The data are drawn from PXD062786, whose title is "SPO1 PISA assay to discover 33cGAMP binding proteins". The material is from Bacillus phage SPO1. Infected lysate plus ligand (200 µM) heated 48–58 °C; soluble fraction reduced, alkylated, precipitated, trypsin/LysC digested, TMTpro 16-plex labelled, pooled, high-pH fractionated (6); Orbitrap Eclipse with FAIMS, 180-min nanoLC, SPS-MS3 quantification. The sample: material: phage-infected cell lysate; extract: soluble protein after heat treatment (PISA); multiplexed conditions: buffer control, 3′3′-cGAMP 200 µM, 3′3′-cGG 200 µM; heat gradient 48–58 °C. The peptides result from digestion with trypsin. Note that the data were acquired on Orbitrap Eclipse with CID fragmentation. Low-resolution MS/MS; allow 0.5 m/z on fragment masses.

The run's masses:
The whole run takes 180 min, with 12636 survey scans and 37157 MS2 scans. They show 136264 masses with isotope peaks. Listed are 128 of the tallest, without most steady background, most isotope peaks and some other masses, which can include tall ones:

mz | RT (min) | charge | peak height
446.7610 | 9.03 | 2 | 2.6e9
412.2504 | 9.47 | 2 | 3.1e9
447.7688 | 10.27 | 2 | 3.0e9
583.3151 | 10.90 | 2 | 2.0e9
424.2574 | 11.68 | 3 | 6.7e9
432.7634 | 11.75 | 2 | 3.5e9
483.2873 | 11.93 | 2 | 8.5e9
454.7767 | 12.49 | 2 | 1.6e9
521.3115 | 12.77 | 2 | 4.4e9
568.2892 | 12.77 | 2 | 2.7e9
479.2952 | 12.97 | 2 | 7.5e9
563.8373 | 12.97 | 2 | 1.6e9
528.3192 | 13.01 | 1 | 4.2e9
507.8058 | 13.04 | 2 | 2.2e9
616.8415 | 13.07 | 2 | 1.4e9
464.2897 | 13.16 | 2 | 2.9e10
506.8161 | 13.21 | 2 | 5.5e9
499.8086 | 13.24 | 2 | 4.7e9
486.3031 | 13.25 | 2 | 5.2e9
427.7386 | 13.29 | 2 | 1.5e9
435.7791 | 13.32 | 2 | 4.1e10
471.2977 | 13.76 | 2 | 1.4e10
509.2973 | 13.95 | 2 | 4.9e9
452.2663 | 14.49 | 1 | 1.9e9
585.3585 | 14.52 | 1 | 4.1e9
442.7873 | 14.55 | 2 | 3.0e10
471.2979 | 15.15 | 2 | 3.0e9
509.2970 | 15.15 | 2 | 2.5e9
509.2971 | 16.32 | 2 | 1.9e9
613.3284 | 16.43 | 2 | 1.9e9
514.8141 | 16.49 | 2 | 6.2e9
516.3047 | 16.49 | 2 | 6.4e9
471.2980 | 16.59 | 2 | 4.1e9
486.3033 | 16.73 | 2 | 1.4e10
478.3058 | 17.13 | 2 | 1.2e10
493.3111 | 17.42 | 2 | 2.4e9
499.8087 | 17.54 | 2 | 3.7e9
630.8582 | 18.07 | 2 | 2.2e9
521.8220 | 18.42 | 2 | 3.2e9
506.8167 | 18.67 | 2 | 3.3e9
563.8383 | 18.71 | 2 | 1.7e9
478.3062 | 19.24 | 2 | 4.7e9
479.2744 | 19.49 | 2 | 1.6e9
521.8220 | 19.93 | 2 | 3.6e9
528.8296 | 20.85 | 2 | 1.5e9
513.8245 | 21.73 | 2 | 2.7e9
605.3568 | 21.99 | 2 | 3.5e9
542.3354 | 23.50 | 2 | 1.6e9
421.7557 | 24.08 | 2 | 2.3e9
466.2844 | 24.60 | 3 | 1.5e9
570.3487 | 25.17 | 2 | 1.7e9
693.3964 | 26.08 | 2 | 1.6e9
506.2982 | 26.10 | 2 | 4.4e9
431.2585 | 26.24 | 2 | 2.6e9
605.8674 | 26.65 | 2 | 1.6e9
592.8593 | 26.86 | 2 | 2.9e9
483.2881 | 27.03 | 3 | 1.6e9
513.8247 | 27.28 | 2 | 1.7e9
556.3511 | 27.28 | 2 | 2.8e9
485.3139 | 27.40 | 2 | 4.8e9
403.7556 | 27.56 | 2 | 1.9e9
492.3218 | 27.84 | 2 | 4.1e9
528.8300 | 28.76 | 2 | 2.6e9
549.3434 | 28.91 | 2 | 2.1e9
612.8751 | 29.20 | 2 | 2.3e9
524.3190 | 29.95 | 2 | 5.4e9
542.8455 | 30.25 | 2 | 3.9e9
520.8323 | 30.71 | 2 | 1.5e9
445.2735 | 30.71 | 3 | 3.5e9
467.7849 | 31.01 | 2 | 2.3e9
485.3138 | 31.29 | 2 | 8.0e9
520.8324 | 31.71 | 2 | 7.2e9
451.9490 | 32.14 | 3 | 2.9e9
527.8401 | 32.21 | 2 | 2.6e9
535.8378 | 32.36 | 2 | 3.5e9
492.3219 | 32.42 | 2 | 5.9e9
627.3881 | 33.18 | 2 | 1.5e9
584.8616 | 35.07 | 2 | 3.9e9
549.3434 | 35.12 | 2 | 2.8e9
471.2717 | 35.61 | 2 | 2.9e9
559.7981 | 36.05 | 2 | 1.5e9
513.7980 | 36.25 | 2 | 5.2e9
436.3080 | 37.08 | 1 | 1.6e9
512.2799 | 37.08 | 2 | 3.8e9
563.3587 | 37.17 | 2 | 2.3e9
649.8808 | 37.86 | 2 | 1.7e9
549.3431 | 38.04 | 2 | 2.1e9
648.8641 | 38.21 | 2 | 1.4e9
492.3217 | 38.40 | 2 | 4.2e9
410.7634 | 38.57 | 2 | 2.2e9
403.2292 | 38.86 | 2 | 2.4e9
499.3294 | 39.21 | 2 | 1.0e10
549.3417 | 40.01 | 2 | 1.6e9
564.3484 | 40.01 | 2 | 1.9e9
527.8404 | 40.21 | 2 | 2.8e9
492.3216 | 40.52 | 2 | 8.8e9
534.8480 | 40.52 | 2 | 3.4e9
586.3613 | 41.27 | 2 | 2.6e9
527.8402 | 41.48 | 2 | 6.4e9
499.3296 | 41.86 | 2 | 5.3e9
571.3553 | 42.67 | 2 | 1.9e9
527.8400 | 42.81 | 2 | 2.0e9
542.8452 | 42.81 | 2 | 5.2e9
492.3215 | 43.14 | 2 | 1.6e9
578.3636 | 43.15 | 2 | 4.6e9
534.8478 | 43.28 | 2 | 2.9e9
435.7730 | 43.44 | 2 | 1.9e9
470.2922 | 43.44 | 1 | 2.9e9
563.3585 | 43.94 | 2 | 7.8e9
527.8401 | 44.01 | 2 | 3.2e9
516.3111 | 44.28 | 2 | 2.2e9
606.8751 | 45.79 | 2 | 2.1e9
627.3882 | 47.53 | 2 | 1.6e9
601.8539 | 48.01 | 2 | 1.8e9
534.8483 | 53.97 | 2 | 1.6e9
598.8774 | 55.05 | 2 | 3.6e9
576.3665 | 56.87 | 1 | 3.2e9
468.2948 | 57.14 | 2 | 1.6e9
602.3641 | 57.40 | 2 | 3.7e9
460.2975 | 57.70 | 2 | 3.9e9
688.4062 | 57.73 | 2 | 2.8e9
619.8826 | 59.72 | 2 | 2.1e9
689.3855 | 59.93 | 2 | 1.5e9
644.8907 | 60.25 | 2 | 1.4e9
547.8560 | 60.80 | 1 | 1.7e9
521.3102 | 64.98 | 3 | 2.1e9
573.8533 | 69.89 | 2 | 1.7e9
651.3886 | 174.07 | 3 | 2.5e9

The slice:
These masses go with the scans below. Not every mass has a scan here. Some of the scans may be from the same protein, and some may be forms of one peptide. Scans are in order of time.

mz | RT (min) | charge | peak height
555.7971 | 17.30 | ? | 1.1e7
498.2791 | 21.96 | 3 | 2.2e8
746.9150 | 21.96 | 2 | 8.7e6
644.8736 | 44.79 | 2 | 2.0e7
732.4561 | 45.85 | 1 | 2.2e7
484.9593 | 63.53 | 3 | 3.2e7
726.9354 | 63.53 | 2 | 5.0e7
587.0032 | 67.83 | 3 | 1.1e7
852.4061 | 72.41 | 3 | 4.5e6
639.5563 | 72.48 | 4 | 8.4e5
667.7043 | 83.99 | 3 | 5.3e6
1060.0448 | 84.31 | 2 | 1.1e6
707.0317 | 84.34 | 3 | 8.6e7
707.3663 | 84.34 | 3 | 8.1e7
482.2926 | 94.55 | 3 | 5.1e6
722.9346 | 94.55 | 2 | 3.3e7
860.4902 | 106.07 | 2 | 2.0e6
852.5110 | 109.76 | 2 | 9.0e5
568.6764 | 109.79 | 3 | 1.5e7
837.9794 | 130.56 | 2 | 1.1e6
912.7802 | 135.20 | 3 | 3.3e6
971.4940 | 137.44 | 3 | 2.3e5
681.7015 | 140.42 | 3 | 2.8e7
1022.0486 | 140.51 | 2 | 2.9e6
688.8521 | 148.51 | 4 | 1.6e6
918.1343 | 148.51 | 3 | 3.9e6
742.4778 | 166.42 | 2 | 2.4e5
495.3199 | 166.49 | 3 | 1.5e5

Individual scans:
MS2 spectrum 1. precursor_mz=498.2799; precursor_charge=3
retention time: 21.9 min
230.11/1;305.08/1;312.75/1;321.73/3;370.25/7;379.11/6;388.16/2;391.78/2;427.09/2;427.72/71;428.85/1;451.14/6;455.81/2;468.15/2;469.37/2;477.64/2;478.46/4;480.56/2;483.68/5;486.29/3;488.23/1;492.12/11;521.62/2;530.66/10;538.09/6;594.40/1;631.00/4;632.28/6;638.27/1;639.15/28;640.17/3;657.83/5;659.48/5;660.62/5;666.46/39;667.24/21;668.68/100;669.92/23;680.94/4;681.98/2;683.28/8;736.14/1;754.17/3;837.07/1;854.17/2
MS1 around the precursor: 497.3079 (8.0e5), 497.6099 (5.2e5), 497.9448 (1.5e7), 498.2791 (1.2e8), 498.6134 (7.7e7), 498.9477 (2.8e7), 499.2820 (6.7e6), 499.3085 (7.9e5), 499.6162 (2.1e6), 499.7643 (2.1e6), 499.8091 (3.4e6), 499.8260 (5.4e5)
Best match: (+304.21)-YRDDTSK(+304.21) (prob. 0.99)
Assignments: 427.72 is b4++; 639.15 is y3+; 492.12 is parent-H2O+++; 370.25 is b3++; 538.09 is y2+; 451.14 is y1+; 640.17 is y3+ M+1; 754.17 is y4+

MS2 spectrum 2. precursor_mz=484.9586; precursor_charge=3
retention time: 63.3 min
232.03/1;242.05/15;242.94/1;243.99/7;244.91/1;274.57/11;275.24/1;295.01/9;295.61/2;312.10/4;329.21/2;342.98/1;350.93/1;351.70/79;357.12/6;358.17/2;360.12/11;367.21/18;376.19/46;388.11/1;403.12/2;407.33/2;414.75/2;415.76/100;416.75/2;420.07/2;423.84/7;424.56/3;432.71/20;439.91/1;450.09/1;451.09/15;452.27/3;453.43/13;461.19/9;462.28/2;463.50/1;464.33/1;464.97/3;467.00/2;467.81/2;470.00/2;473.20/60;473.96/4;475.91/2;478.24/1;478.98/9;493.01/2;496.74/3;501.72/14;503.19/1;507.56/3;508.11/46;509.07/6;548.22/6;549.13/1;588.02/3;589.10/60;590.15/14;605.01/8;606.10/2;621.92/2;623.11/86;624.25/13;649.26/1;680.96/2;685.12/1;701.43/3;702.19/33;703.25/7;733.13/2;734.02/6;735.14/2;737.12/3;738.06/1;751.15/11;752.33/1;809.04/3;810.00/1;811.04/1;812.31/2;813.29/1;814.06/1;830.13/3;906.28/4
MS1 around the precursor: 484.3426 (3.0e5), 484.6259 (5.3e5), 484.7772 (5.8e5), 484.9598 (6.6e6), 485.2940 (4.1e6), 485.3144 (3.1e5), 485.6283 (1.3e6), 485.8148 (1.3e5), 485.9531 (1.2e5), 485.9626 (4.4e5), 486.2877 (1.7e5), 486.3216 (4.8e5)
Best match: (+304.21)-GVQIQDGK(+304.21) (prob. 0.99)
Assignments: 415.76 is b5++; 623.11 is y3+; 351.70 is b4++; 473.20 is b6++; 589.10 is b3+; 376.19 is y4++; 508.11 is y2+; 702.19 is b4+; 432.71 is y5++; 367.21 is y4-H2O++; 451.09 is y1+; 501.72 is b7++; 590.15 is b3+ M+1; 624.25 is y3+ M+1; 751.15 is y4+; 295.01 is b3++; 478.98 is parent-H2O+++; 461.19 is b2+; 703.25 is b4+ M+1; 509.07 is y2+ M+1; 312.10 is y3++; 496.74 is y6++; 452.27 is y1+ M+1; 812.31 is b5-H2O+; 462.28 is b2+ M+1; 813.29 is b5-H2O+ M+1; 752.33 is y4+ M+1

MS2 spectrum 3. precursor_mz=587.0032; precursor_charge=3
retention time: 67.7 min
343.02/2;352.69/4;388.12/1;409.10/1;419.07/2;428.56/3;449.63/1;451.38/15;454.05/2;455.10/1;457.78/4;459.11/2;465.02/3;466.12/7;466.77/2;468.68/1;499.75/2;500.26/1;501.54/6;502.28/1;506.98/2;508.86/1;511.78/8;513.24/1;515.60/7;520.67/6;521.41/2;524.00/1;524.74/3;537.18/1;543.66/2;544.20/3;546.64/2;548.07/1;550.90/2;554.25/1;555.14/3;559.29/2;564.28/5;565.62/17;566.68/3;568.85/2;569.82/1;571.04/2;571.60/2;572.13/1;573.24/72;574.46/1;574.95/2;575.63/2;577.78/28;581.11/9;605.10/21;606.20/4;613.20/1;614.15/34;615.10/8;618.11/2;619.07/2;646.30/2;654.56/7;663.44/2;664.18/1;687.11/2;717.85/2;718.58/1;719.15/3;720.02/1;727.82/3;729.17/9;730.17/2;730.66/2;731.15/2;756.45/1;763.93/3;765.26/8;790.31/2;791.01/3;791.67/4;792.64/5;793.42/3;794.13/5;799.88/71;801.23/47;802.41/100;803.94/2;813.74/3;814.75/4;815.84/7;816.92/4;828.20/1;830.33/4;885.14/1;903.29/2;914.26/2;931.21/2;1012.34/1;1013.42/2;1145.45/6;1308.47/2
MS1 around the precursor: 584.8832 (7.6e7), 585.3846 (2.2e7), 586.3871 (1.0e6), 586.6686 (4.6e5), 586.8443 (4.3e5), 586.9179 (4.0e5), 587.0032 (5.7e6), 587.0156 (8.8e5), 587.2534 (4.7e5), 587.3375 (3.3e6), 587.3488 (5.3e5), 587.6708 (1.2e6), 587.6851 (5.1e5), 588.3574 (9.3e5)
Best match: (+304.21)-RNELNVDYK(+304.21) (prob. 0.99)
Assignments: 573.24 is b7++; 614.15 is y2+; 451.38 is y1+; 729.17 is y3+; 581.11 is parent-H2O+++; 615.10 is y2+ M+1; 466.12 is b5++; 515.60 is b6++; 1145.45 is b7+; 931.21 is b5+; 730.17 is y3+ M+1

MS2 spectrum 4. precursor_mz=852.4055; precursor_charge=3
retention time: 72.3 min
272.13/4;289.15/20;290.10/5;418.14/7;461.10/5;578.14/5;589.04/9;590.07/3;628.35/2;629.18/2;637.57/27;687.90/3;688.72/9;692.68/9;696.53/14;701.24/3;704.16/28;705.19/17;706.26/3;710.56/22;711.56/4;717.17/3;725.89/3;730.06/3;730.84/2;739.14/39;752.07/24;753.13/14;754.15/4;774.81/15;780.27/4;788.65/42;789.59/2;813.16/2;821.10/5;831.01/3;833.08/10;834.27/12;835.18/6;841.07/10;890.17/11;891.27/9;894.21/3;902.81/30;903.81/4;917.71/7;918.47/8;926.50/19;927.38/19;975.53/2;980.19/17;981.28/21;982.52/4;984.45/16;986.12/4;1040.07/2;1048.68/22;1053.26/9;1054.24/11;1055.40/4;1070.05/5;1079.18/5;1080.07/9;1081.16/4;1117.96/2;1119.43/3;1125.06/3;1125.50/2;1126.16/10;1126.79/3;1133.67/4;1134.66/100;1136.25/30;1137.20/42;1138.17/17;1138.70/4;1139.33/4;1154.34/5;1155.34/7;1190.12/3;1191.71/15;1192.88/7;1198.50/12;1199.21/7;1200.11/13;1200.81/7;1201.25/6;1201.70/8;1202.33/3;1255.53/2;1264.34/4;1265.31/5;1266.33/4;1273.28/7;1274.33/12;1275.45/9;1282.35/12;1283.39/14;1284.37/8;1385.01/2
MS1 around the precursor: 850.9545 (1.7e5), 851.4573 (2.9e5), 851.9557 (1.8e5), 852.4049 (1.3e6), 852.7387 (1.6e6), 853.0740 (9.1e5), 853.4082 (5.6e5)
Best match: (+304.21)-LNGDEGYTQHGVEVYQGDNR (prob. 0.99)
Assignments: 788.65 is b12++; 739.14 is b11++; 902.81 is b14++; 1136.25 is y10+ or b8-H2O+; 704.16 is b4+; 637.57 is y11++; 752.07 is y6+; 710.56 is b10++; 926.50 is y16++; 980.19 is y8+; 705.19 is b4+ M+1; 753.13 is y6+ M+1; 1282.35 is b9+; 890.17 is b6+; 589.04 is y5+; 1053.26 is b7+; 1273.28 is y11+; 418.14 is b1+; 461.10 is y4+; 1154.34 is b8+; 590.07 is y5+ M+1

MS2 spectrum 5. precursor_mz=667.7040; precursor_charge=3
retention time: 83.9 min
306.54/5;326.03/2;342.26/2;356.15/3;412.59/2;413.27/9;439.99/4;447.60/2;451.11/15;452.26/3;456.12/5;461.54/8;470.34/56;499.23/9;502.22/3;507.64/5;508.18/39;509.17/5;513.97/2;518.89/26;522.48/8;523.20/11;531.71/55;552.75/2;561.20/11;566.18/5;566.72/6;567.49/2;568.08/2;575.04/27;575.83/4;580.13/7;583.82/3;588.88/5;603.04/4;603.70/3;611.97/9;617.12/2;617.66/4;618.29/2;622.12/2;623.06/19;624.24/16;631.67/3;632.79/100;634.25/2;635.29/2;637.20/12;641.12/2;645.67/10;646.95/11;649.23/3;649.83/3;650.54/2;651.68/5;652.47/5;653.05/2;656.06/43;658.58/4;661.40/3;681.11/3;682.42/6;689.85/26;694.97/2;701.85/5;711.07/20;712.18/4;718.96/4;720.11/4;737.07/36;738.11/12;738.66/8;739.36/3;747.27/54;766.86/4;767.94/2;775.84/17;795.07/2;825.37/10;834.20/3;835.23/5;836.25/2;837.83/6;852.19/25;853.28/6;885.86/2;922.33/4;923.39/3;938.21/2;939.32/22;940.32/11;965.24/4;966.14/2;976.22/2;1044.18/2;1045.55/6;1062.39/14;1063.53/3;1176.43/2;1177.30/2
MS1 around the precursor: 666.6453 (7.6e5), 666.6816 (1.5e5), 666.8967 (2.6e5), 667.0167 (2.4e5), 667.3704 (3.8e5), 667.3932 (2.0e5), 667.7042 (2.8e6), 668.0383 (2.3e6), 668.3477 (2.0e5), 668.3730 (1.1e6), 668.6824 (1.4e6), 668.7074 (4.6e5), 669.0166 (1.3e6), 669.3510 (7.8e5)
Best match: (+304.21)-GHLVNNPLDNN(+0.98)GK(+304.21) (prob. 0.99)
Assignments: 632.79 is b9++; 470.34 is b6++; 531.71 is y7++; 747.27 is b11++; 508.18 is y2+; 737.07 is y4+; 575.04 is b8++; 518.89 is b7++; 689.85 is b10++; 852.19 is y5+; 939.32 is b6+; 711.07 is b4+; 623.06 is y3+; 775.84 is b12++; 451.11 is y1+; 1062.39 is y7+; 738.11 is y4+ M+1; 940.32 is b6+ M+1; 825.37 is b5+; 645.67 is y9++; 499.23 is b2+; 413.27 is b5++; 611.97 is b3+; 461.54 is b6-NH3++ or b6-H2O++; 853.28 is y5+ M+1; 509.17 is y2+ M+1; 965.24 is y6+; 712.18 is b4+ M+1; 1063.53 is y7+ M+1; 452.26 is y1+ M+1; 1176.43 is y8+; 966.14 is y6+ M+1

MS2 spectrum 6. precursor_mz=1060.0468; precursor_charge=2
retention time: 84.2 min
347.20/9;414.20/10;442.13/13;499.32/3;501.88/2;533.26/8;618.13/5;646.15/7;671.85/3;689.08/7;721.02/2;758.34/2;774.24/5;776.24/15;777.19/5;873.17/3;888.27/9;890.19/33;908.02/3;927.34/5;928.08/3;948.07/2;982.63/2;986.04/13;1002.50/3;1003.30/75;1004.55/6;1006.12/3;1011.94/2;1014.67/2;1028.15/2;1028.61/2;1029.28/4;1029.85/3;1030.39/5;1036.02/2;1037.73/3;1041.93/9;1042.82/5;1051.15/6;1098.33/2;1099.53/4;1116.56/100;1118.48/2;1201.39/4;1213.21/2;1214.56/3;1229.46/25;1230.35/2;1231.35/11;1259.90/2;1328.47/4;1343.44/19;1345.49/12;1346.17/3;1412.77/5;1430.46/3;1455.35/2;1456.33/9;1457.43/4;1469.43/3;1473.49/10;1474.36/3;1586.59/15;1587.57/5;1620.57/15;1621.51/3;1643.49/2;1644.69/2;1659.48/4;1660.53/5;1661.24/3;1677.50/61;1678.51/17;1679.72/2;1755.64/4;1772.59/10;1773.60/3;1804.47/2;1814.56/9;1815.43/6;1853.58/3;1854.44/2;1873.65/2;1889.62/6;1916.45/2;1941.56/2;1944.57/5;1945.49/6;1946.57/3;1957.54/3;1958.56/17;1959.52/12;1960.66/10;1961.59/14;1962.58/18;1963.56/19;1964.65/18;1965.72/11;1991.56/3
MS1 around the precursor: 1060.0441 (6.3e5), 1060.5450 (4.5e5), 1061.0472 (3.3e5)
Best match: (+304.21)-HGFQNDLINSGVGETAR (prob. 0.99)
Assignments: 1116.56 is y11+ or b7+; 1003.30 is y10+ or b6+; 1677.50 is y16+; 890.19 is y9+; 1229.46 is b8+; 1343.44 is b9+; 1678.51 is y16+ M+1; 776.24 is y8+; 1586.59 is b12+; 1620.57 is y15+; 442.13 is b1+; 1345.49 is y13+; 1231.35 is y12+; 1473.49 is y14+; 414.20 is a1+; 1772.59 is b14+; 888.27 is b5+; 646.15 is b3+; 689.08 is y7+; 774.24 is b4+; 777.19 is y8+ M+1; 618.13 is a3+; 1660.53 is y16-NH3+; 1587.57 is b12+ M+1; 1328.47 is y13-NH3+; 1755.64 is b14-NH3+; 1474.36 is y14+ M+1; 1621.51 is y15+ M+1; 873.17 is y9-NH3+; 1773.60 is b14+ M+1; 1430.46 is b10+; 1230.35 is b8+ M+1; 1873.65 is b15+

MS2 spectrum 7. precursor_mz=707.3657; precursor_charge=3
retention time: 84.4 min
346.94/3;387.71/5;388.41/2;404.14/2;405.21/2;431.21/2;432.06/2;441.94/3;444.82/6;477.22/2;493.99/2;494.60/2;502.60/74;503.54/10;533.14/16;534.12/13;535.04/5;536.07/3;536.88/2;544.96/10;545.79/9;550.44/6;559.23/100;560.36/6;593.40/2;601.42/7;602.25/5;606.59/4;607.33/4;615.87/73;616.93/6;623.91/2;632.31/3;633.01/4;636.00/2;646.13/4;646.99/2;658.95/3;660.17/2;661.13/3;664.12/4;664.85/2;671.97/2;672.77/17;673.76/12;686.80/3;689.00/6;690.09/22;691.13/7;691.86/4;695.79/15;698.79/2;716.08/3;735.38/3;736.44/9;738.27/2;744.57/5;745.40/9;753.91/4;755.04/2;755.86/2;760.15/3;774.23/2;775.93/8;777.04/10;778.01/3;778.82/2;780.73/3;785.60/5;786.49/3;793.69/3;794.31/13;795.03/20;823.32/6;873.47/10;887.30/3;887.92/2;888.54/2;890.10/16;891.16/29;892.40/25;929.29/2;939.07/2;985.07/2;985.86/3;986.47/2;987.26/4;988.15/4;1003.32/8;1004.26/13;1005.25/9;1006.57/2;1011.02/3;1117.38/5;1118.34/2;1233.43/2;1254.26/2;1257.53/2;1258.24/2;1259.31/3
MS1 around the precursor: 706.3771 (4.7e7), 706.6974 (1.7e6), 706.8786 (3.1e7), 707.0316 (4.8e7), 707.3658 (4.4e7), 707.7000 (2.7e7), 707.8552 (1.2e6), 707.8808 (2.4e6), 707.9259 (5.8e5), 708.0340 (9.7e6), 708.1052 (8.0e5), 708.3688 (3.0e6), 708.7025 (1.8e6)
Compared with scan 6, the neutral mass is about 1.00 Da heavier. Shared peaks include scan 6's b1+, b3+ and b4+.
Best match: (+304.21)-HGFQNDLIN(+0.98)SGVGETAR (prob. 0.75); alternatively (+304.21)-HGFQNDLINSGVGETAR selected as M+1 (prob. 0.05); alternatively (+304.21)-HGFQN(+0.98)DLINSGVGETAR (prob. 0.05)
Assignments, assuming the first: 559.23 is y11++; 502.60 is y10++; 891.16 is y9+; 672.77 is b9++; 533.14 is y5+; 794.31 is b12++; 1004.26 is y10+; 1005.25 is y10+ M+1; 1003.32 is b6+; 1117.38 is y11+; 646.13 is b3+; 441.94 is b1+; 346.94 is y3+; 774.23 is b4+; 646.99 is b3+ M+1; 1118.34 is y11+ M+1

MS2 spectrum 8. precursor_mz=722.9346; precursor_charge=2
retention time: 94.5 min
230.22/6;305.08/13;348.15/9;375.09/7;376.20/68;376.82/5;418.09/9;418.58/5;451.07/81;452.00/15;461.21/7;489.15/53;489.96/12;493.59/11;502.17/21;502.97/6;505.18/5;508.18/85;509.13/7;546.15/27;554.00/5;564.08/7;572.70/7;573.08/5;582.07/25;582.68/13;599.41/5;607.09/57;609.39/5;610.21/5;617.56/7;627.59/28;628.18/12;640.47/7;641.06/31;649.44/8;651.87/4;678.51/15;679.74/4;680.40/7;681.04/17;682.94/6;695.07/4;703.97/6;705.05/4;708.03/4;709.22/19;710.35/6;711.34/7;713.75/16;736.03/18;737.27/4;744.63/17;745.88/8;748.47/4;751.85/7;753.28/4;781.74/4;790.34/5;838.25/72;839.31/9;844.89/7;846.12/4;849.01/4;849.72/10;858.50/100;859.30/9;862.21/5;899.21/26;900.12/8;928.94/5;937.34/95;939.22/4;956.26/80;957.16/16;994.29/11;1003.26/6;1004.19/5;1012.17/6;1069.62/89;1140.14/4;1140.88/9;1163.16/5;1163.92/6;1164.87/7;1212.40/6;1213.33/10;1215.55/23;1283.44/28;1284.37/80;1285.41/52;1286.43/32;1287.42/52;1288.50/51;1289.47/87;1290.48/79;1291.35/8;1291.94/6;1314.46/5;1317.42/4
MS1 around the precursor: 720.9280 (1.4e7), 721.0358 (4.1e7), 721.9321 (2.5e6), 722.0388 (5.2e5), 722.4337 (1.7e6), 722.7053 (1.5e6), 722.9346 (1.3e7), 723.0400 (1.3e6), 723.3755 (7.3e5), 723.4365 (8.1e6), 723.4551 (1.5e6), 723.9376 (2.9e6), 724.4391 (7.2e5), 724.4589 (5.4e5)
Best match: (+304.21)-ALGYEVGK(+304.21) (prob. 0.99)
Assignments: 937.34 is b6+; 1069.62 is y7+; 508.18 is y2+; 451.07 is y1+; 956.26 is y6+; 838.25 is b5+; 376.20 is b1+; 607.09 is y3+; 489.15 is b2+; 546.15 is b3+; 899.21 is y5+; 709.22 is b4+; 736.03 is y4+; 713.75 is parent-H2O++; 957.16 is y6+ M+1; 452.00 is y1+ M+1; 489.96 is b2+ M+1; 994.29 is b7+; 839.31 is b5+ M+1; 348.15 is a1+; 900.12 is y5+ M+1; 509.13 is y2+ M+1; 461.21 is a2+; 710.35 is b4+ M+1

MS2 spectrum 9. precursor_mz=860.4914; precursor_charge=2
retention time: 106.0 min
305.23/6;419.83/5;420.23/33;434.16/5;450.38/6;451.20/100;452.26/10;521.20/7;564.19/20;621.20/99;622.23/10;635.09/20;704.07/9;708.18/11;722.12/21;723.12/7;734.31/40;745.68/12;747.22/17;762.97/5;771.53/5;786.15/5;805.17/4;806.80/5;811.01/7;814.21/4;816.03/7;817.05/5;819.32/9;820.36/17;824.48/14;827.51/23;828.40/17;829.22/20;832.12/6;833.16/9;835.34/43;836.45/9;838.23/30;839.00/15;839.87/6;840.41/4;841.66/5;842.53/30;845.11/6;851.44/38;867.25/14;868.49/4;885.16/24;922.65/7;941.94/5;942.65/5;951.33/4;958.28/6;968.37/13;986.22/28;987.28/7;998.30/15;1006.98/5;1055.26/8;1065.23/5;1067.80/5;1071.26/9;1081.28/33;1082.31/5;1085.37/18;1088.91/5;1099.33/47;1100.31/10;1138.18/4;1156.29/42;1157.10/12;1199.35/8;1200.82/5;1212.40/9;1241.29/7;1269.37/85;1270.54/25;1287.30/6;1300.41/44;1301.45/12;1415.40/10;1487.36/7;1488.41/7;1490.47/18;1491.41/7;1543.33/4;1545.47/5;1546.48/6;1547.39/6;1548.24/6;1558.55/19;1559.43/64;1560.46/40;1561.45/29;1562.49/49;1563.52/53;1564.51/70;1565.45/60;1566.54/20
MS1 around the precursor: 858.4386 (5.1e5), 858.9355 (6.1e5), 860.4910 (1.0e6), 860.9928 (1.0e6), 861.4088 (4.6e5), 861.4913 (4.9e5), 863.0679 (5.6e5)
Best match: (+304.21)-DTNSYTLGIK(+304.21) (prob. 0.99)
Assignments: 451.20 is y1+; 621.20 is y3+; 1269.37 is b9+; 1099.33 is b7+; 1300.41 is y9+; 835.34 is y5+; 1156.29 is b8+; 734.31 is y4+; 851.44 is parent-H2O++; 1081.28 is b7-H2O+; 986.22 is b6+; 1270.54 is b9+ M+1; 885.16 is b5+; 722.12 is b4+; 635.09 is b3+; 564.19 is y2+; 1085.37 is y7+; 998.30 is y6+; 867.25 is b5-H2O+; 1157.10 is b8+ M+1; 1301.45 is y9+ M+1; 452.26 is y1+ M+1; 1100.31 is b7+ M+1; 622.23 is y3+ M+1; 836.45 is y5+ M+1; 704.07 is b4-H2O+; 1199.35 is y8+; 987.28 is b6+ M+1; 521.20 is b2+; 723.12 is b4+ M+1; 958.28 is a6+; 434.16 is y1-NH3+

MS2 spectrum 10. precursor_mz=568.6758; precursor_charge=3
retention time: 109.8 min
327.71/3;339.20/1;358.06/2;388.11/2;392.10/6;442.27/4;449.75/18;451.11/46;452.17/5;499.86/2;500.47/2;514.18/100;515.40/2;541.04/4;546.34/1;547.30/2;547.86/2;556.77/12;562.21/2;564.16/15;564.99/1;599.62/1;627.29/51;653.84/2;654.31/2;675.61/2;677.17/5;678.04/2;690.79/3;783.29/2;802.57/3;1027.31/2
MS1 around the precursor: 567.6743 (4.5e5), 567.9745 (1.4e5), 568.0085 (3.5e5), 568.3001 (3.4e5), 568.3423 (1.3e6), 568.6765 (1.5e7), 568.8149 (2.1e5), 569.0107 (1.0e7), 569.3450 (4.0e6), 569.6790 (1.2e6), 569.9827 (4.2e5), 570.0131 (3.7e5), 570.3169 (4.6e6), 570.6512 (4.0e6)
Best match: (+304.21)-HVLEDEILK(+304.21) (prob. 0.99)
Assignments: 514.18 is b6++; 627.29 is b8++; 451.11 is y1+; 449.75 is b5++; 564.16 is y2+; 392.10 is b4++; 452.17 is y1+ M+1; 677.17 is y3+; 541.04 is b2+; 442.27 is b1+; 327.71 is b3++; 783.29 is b4+; 678.04 is y3+ M+1; 1027.31 is b6+; 564.99 is y2+ M+1

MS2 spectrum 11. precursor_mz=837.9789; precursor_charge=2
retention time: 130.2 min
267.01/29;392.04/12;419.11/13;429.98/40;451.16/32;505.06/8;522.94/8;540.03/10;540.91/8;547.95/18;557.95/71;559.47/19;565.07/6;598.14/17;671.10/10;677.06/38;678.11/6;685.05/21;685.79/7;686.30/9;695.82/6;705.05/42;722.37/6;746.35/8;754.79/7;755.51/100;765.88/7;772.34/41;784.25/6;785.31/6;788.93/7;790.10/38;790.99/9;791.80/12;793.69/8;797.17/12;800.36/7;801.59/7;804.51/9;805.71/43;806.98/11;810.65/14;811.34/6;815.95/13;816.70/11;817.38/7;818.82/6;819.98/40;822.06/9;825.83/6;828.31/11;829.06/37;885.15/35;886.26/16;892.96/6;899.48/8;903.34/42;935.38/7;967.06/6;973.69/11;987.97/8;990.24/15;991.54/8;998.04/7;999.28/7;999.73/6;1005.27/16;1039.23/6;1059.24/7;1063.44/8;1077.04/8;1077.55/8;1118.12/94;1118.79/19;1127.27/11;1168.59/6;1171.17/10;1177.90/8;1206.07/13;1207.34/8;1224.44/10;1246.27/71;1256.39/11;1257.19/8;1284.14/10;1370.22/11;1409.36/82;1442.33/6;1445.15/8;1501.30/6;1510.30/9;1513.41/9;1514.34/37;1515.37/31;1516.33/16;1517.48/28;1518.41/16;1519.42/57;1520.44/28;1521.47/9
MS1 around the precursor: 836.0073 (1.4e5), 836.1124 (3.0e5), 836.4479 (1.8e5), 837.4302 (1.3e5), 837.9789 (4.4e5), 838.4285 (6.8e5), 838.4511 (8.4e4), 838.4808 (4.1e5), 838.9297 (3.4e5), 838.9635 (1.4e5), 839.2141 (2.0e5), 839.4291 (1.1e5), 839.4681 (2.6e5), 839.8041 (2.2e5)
Best match: (+304.21)-NEEILSSFK(+304.21) (prob. 0.99)
Assignments: 903.34 is b5+; 772.34 is y4+; 790.10 is b4+; 677.06 is b3+; 829.06 is parent-H2O++; 885.15 is y5+; 451.16 is y1+; 685.05 is y3+; 547.95 is b2+; 598.14 is y2+; 990.24 is b6+; 419.11 is b1+; 1127.27 is y7+; 1256.39 is y8+; 1224.44 is b8+; 790.99 is b4+ M+1; 1077.55 is b7+; 1207.34 is b8-NH3+; 1059.24 is b7-H2O+; 678.11 is b3+ M+1

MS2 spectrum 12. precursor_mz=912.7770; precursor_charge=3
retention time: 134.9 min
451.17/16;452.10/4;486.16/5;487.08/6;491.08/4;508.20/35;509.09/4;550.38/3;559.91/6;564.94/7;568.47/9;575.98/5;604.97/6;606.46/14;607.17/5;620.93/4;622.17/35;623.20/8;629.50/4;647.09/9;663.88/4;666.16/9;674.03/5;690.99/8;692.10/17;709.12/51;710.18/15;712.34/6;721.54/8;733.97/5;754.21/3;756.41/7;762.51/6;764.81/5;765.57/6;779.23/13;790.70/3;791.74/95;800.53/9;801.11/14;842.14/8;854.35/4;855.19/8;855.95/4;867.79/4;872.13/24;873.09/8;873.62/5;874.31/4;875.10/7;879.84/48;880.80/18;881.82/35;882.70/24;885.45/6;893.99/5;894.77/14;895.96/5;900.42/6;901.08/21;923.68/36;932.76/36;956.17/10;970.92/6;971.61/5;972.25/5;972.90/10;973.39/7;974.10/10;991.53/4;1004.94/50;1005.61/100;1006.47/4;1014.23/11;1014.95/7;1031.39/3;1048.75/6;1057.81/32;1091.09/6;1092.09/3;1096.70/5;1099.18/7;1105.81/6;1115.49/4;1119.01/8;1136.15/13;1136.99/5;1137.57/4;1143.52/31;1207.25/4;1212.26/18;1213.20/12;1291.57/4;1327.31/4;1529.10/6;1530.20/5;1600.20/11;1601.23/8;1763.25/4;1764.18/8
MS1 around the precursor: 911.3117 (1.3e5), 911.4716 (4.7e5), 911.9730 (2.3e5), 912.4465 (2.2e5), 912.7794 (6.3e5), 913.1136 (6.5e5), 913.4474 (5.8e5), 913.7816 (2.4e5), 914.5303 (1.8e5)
Best match: (+304.21)-WSTYEQIDDSAYTYSNGK(+304.21) (prob. 0.99)
Assignments: 791.74 is b11-H2O++; 709.12 is y4+; 932.76 is b13++; 923.68 is b13-H2O++; 622.17 is y3+; 508.20 is y2+; 1057.81 is b15++; 1143.52 is b17++; 872.13 is y5+; 1212.26 is b7+; 692.10 is y4-NH3+; 451.17 is y1+; 710.18 is y4+ M+1; 801.11 is b11++; 1136.15 is y7+; 1213.20 is b7+ M+1; 1014.23 is b14++; 956.17 is y6-NH3+; 568.47 is y7++; 873.09 is y5+ M+1; 855.19 is y5-NH3+; 721.54 is b9++; 623.20 is y3+ M+1; 842.14 is b4+; 1099.18 is b6+; 973.39 is y6+; 1136.99 is y7+ M+1; 509.09 is y2+ M+1; 1207.25 is y8+; 1327.31 is b8+; 452.10 is y1+ M+1

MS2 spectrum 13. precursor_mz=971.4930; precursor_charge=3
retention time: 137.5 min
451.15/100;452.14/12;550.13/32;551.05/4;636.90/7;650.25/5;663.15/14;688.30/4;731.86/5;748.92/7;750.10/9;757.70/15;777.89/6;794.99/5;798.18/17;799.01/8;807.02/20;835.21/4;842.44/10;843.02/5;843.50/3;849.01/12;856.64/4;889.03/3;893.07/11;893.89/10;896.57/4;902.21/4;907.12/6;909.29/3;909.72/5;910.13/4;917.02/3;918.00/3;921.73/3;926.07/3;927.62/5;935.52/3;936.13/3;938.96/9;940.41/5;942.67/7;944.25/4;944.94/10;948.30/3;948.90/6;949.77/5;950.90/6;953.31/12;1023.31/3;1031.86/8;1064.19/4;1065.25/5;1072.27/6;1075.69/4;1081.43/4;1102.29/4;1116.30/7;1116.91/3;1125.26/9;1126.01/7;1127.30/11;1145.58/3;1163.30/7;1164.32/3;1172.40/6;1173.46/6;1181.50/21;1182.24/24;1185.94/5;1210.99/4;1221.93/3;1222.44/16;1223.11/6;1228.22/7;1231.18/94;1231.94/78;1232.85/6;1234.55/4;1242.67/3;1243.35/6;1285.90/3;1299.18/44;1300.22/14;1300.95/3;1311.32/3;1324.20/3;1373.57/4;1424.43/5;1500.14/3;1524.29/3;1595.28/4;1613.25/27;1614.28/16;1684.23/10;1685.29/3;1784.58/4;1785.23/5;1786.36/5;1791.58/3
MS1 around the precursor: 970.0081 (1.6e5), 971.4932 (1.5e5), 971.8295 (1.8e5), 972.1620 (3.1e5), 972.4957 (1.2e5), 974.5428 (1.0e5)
Best match: (+304.21)-TDASYTENINTVATDM(+31.99)GELVK(+304.21) (prob. 0.85)
Assignments: 451.15 is y1+; 1231.18 is b20++; 550.13 is y2+; 1182.24 is b19++; 807.02 is b12++ or y12++; 798.18 is b12-H2O++ or y12-H2O++; 1222.44 is b20-H2O++; 757.70 is b11++; 663.15 is y3+; 452.14 is y1+ M+1; 1127.30 is y7+; 893.07 is b14++; 842.44 is b5+ or b13++; 750.10 is y11++; 1125.26 is b18++; 1072.27 is b7+; 551.05 is y2+ M+1

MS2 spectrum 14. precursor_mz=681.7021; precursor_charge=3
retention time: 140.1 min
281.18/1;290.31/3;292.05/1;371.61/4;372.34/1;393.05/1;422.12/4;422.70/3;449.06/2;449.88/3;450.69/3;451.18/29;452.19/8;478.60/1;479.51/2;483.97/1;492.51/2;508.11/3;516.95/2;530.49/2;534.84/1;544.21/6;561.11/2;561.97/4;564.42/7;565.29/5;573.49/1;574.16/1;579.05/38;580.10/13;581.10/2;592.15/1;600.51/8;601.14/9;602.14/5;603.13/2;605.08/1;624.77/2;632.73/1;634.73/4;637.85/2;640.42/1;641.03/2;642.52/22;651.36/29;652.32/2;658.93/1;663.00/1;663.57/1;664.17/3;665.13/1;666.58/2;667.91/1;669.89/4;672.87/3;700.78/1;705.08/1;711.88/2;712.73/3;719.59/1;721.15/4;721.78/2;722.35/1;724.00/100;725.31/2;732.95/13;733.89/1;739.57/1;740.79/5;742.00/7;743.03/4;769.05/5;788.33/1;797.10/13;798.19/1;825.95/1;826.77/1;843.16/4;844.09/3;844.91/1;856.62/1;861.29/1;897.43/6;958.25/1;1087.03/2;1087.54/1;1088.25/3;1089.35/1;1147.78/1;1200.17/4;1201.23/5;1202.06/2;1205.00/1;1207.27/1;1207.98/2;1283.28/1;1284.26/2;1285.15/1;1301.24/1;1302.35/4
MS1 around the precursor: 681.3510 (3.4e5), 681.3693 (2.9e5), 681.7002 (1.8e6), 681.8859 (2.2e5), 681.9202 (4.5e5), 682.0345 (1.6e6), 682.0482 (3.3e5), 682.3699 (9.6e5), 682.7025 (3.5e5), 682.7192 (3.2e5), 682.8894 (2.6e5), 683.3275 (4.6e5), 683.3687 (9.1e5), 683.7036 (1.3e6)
Best match: (+304.21)-EVFYDEITYQK(+304.21) (prob. 0.99)
Assignments: 724.00 is y3-H2O+ or b9-H2O++; 579.05 is y2+; 651.36 is b8++; 451.18 is y1+; 642.52 is b8-H2O++ or b8-NH3++; 732.95 is b9++; 580.10 is y2+ M+1; 797.10 is b10++; 601.14 is y7++ or b7++; 452.19 is y1+ M+1; 742.00 is y3+; 544.21 is b6++; 743.03 is y3+ M+1; 371.61 is y3++

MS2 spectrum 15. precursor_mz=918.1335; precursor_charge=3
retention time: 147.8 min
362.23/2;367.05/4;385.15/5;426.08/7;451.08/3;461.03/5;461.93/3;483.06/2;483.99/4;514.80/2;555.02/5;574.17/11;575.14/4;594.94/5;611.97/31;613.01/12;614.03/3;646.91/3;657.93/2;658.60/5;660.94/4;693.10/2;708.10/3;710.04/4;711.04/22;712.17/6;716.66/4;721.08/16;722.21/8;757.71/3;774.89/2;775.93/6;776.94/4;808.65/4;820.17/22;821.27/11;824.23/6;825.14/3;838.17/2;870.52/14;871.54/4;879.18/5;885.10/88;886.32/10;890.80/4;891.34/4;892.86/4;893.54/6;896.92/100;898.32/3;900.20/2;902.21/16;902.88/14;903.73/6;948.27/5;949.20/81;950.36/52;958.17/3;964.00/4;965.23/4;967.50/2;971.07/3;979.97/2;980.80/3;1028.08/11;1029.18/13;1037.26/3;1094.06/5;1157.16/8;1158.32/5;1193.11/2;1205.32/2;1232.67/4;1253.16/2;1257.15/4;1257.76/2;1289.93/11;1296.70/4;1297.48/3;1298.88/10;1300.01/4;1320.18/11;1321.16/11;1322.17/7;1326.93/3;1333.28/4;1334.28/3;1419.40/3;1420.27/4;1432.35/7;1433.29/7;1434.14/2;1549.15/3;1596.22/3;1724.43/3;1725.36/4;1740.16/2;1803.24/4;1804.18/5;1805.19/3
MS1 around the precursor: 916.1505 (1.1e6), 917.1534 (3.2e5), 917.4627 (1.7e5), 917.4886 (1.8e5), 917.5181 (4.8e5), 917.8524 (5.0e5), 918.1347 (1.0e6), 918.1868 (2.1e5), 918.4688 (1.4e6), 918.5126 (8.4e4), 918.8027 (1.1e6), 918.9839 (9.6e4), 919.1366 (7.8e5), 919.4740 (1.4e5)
Best match: (+304.21)-GVIFVEPGTEVYEGM(+15.99)IVGEHNR (prob. 0.99)
Assignments: 949.20 is b6+; 950.36 is b6+ M+1; 611.97 is y5+; 711.04 is y6+; 820.17 is b5+; 902.21 is y16++; 721.08 is b4+; 613.01 is y5+ M+1; 821.27 is b5+ M+1; 1028.08 is y9+; 1320.18 is y11+; 1289.93 is b21++; 574.17 is b3+; 1321.16 is y11+ M+1; 722.21 is b4+ M+1; 1157.16 is y10+; 824.23 is y7+; 712.17 is y6+ M+1; 461.03 is b2+; 555.02 is y4+; 1158.32 is y10+ M+1; 594.94 is y5-NH3+; 575.14 is b3+ M+1; 716.66 is b11++; 710.04 is y12++; 971.07 is y8+; 1419.40 is y12+

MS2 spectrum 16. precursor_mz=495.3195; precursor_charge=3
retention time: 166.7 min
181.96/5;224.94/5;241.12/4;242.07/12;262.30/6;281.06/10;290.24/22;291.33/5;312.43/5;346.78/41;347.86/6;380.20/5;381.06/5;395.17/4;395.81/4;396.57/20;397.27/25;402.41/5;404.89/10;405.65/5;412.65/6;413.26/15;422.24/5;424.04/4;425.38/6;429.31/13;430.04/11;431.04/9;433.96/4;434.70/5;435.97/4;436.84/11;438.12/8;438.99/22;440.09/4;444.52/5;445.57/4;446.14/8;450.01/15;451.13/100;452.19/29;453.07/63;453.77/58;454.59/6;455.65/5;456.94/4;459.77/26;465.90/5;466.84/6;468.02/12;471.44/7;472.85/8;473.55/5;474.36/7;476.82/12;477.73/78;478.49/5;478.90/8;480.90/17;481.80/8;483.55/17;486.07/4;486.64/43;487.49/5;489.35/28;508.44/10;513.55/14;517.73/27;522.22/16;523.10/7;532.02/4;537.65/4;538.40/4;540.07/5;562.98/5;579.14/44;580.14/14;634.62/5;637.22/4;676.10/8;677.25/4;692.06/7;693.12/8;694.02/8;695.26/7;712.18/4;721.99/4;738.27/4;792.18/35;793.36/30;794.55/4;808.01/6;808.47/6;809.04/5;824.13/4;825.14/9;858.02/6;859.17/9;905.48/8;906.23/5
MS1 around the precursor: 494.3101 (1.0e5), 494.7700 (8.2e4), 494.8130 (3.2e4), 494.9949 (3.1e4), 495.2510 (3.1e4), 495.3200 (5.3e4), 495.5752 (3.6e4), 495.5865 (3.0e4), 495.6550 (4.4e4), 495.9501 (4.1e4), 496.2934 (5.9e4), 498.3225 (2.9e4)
Best match: (+304.21)-ALFGVLQK(+304.21) (prob. 0.85)
Assignments: 451.13 is y1+; 453.07 is b6++; 579.14 is y2+; 346.78 is y3++ or b4++; 792.18 is b5+; 452.19 is y1+ M+1; 290.24 is y2++; 396.57 is b5++ or y4++; 580.14 is y2+ M+1; 693.12 is b4+; 905.48 is b6+

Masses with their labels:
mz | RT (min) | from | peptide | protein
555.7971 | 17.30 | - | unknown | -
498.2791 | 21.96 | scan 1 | (+304.21)-YRDDTSK(+304.21) | Gp2.43 (B6V2M3)
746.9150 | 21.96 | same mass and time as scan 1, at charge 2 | (+304.21)-YRDDTSK(+304.21) | Gp2.43 (B6V2M3)
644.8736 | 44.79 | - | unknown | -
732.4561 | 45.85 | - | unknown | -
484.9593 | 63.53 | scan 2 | (+304.21)-GVQIQDGK(+304.21) | Gp2.43 (B6V2M3)
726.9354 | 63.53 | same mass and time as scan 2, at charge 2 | (+304.21)-GVQIQDGK(+304.21) | Gp2.43 (B6V2M3)
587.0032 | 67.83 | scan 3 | (+304.21)-RNELNVDYK(+304.21) | -
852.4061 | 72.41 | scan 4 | (+304.21)-LNGDEGYTQHGVEVYQGDNR | Gp2.43 (B6V2M3)
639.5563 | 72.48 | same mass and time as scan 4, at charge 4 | (+304.21)-LNGDEGYTQHGVEVYQGDNR | Gp2.43 (B6V2M3)
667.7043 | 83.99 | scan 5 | (+304.21)-GHLVNNPLDNN(+0.98)GK(+304.21) | Gp2.43 (B6V2M3)
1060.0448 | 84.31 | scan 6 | (+304.21)-HGFQNDLINSGVGETAR | Gp2.43 (B6V2M3)
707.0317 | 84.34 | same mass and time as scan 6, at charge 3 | (+304.21)-HGFQNDLINSGVGETAR | Gp2.43 (B6V2M3)
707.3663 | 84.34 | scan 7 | (+304.21)-HGFQNDLIN(+0.98)SGVGETAR (uncertain) | Gp2.43 (B6V2M3)
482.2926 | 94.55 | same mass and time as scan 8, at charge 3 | (+304.21)-ALGYEVGK(+304.21) | -
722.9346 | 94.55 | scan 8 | (+304.21)-ALGYEVGK(+304.21) | -
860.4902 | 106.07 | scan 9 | (+304.21)-DTNSYTLGIK(+304.21) | Gp2.43 (B6V2M3)
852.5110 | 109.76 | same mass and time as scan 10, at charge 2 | (+304.21)-HVLEDEILK(+304.21) | Gp2.43 (B6V2M3)
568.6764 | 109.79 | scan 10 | (+304.21)-HVLEDEILK(+304.21) | Gp2.43 (B6V2M3)
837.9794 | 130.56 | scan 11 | (+304.21)-NEEILSSFK(+304.21) | -
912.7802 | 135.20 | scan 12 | (+304.21)-WSTYEQIDDSAYTYSNGK(+304.21) | -
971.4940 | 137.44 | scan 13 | (+304.21)-TDASYTENINTVATDM(+31.99)GELVK(+304.21) | Gp2.43 (B6V2M3)
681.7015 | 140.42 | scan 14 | (+304.21)-EVFYDEITYQK(+304.21) | Gp2.43 (B6V2M3)
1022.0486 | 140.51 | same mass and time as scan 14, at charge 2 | (+304.21)-EVFYDEITYQK(+304.21) | Gp2.43 (B6V2M3)
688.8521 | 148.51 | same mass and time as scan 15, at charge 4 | (+304.21)-GVIFVEPGTEVYEGM(+15.99)IVGEHNR | -
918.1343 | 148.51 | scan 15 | (+304.21)-GVIFVEPGTEVYEGM(+15.99)IVGEHNR | -
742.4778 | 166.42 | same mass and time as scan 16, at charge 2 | (+304.21)-ALFGVLQK(+304.21) | -
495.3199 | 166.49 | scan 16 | (+304.21)-ALFGVLQK(+304.21) | -

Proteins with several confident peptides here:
- Scans 1, 2, 4, 5, 6, 7, 9, 10, 13 and 14: 9 peptides of Gp2.43 (2.43, B6V2M3). These scans cover residues 4-30, 52-68, 94-101, 108-117, 231-243, 256-276 and 298-317 of its 437 residues.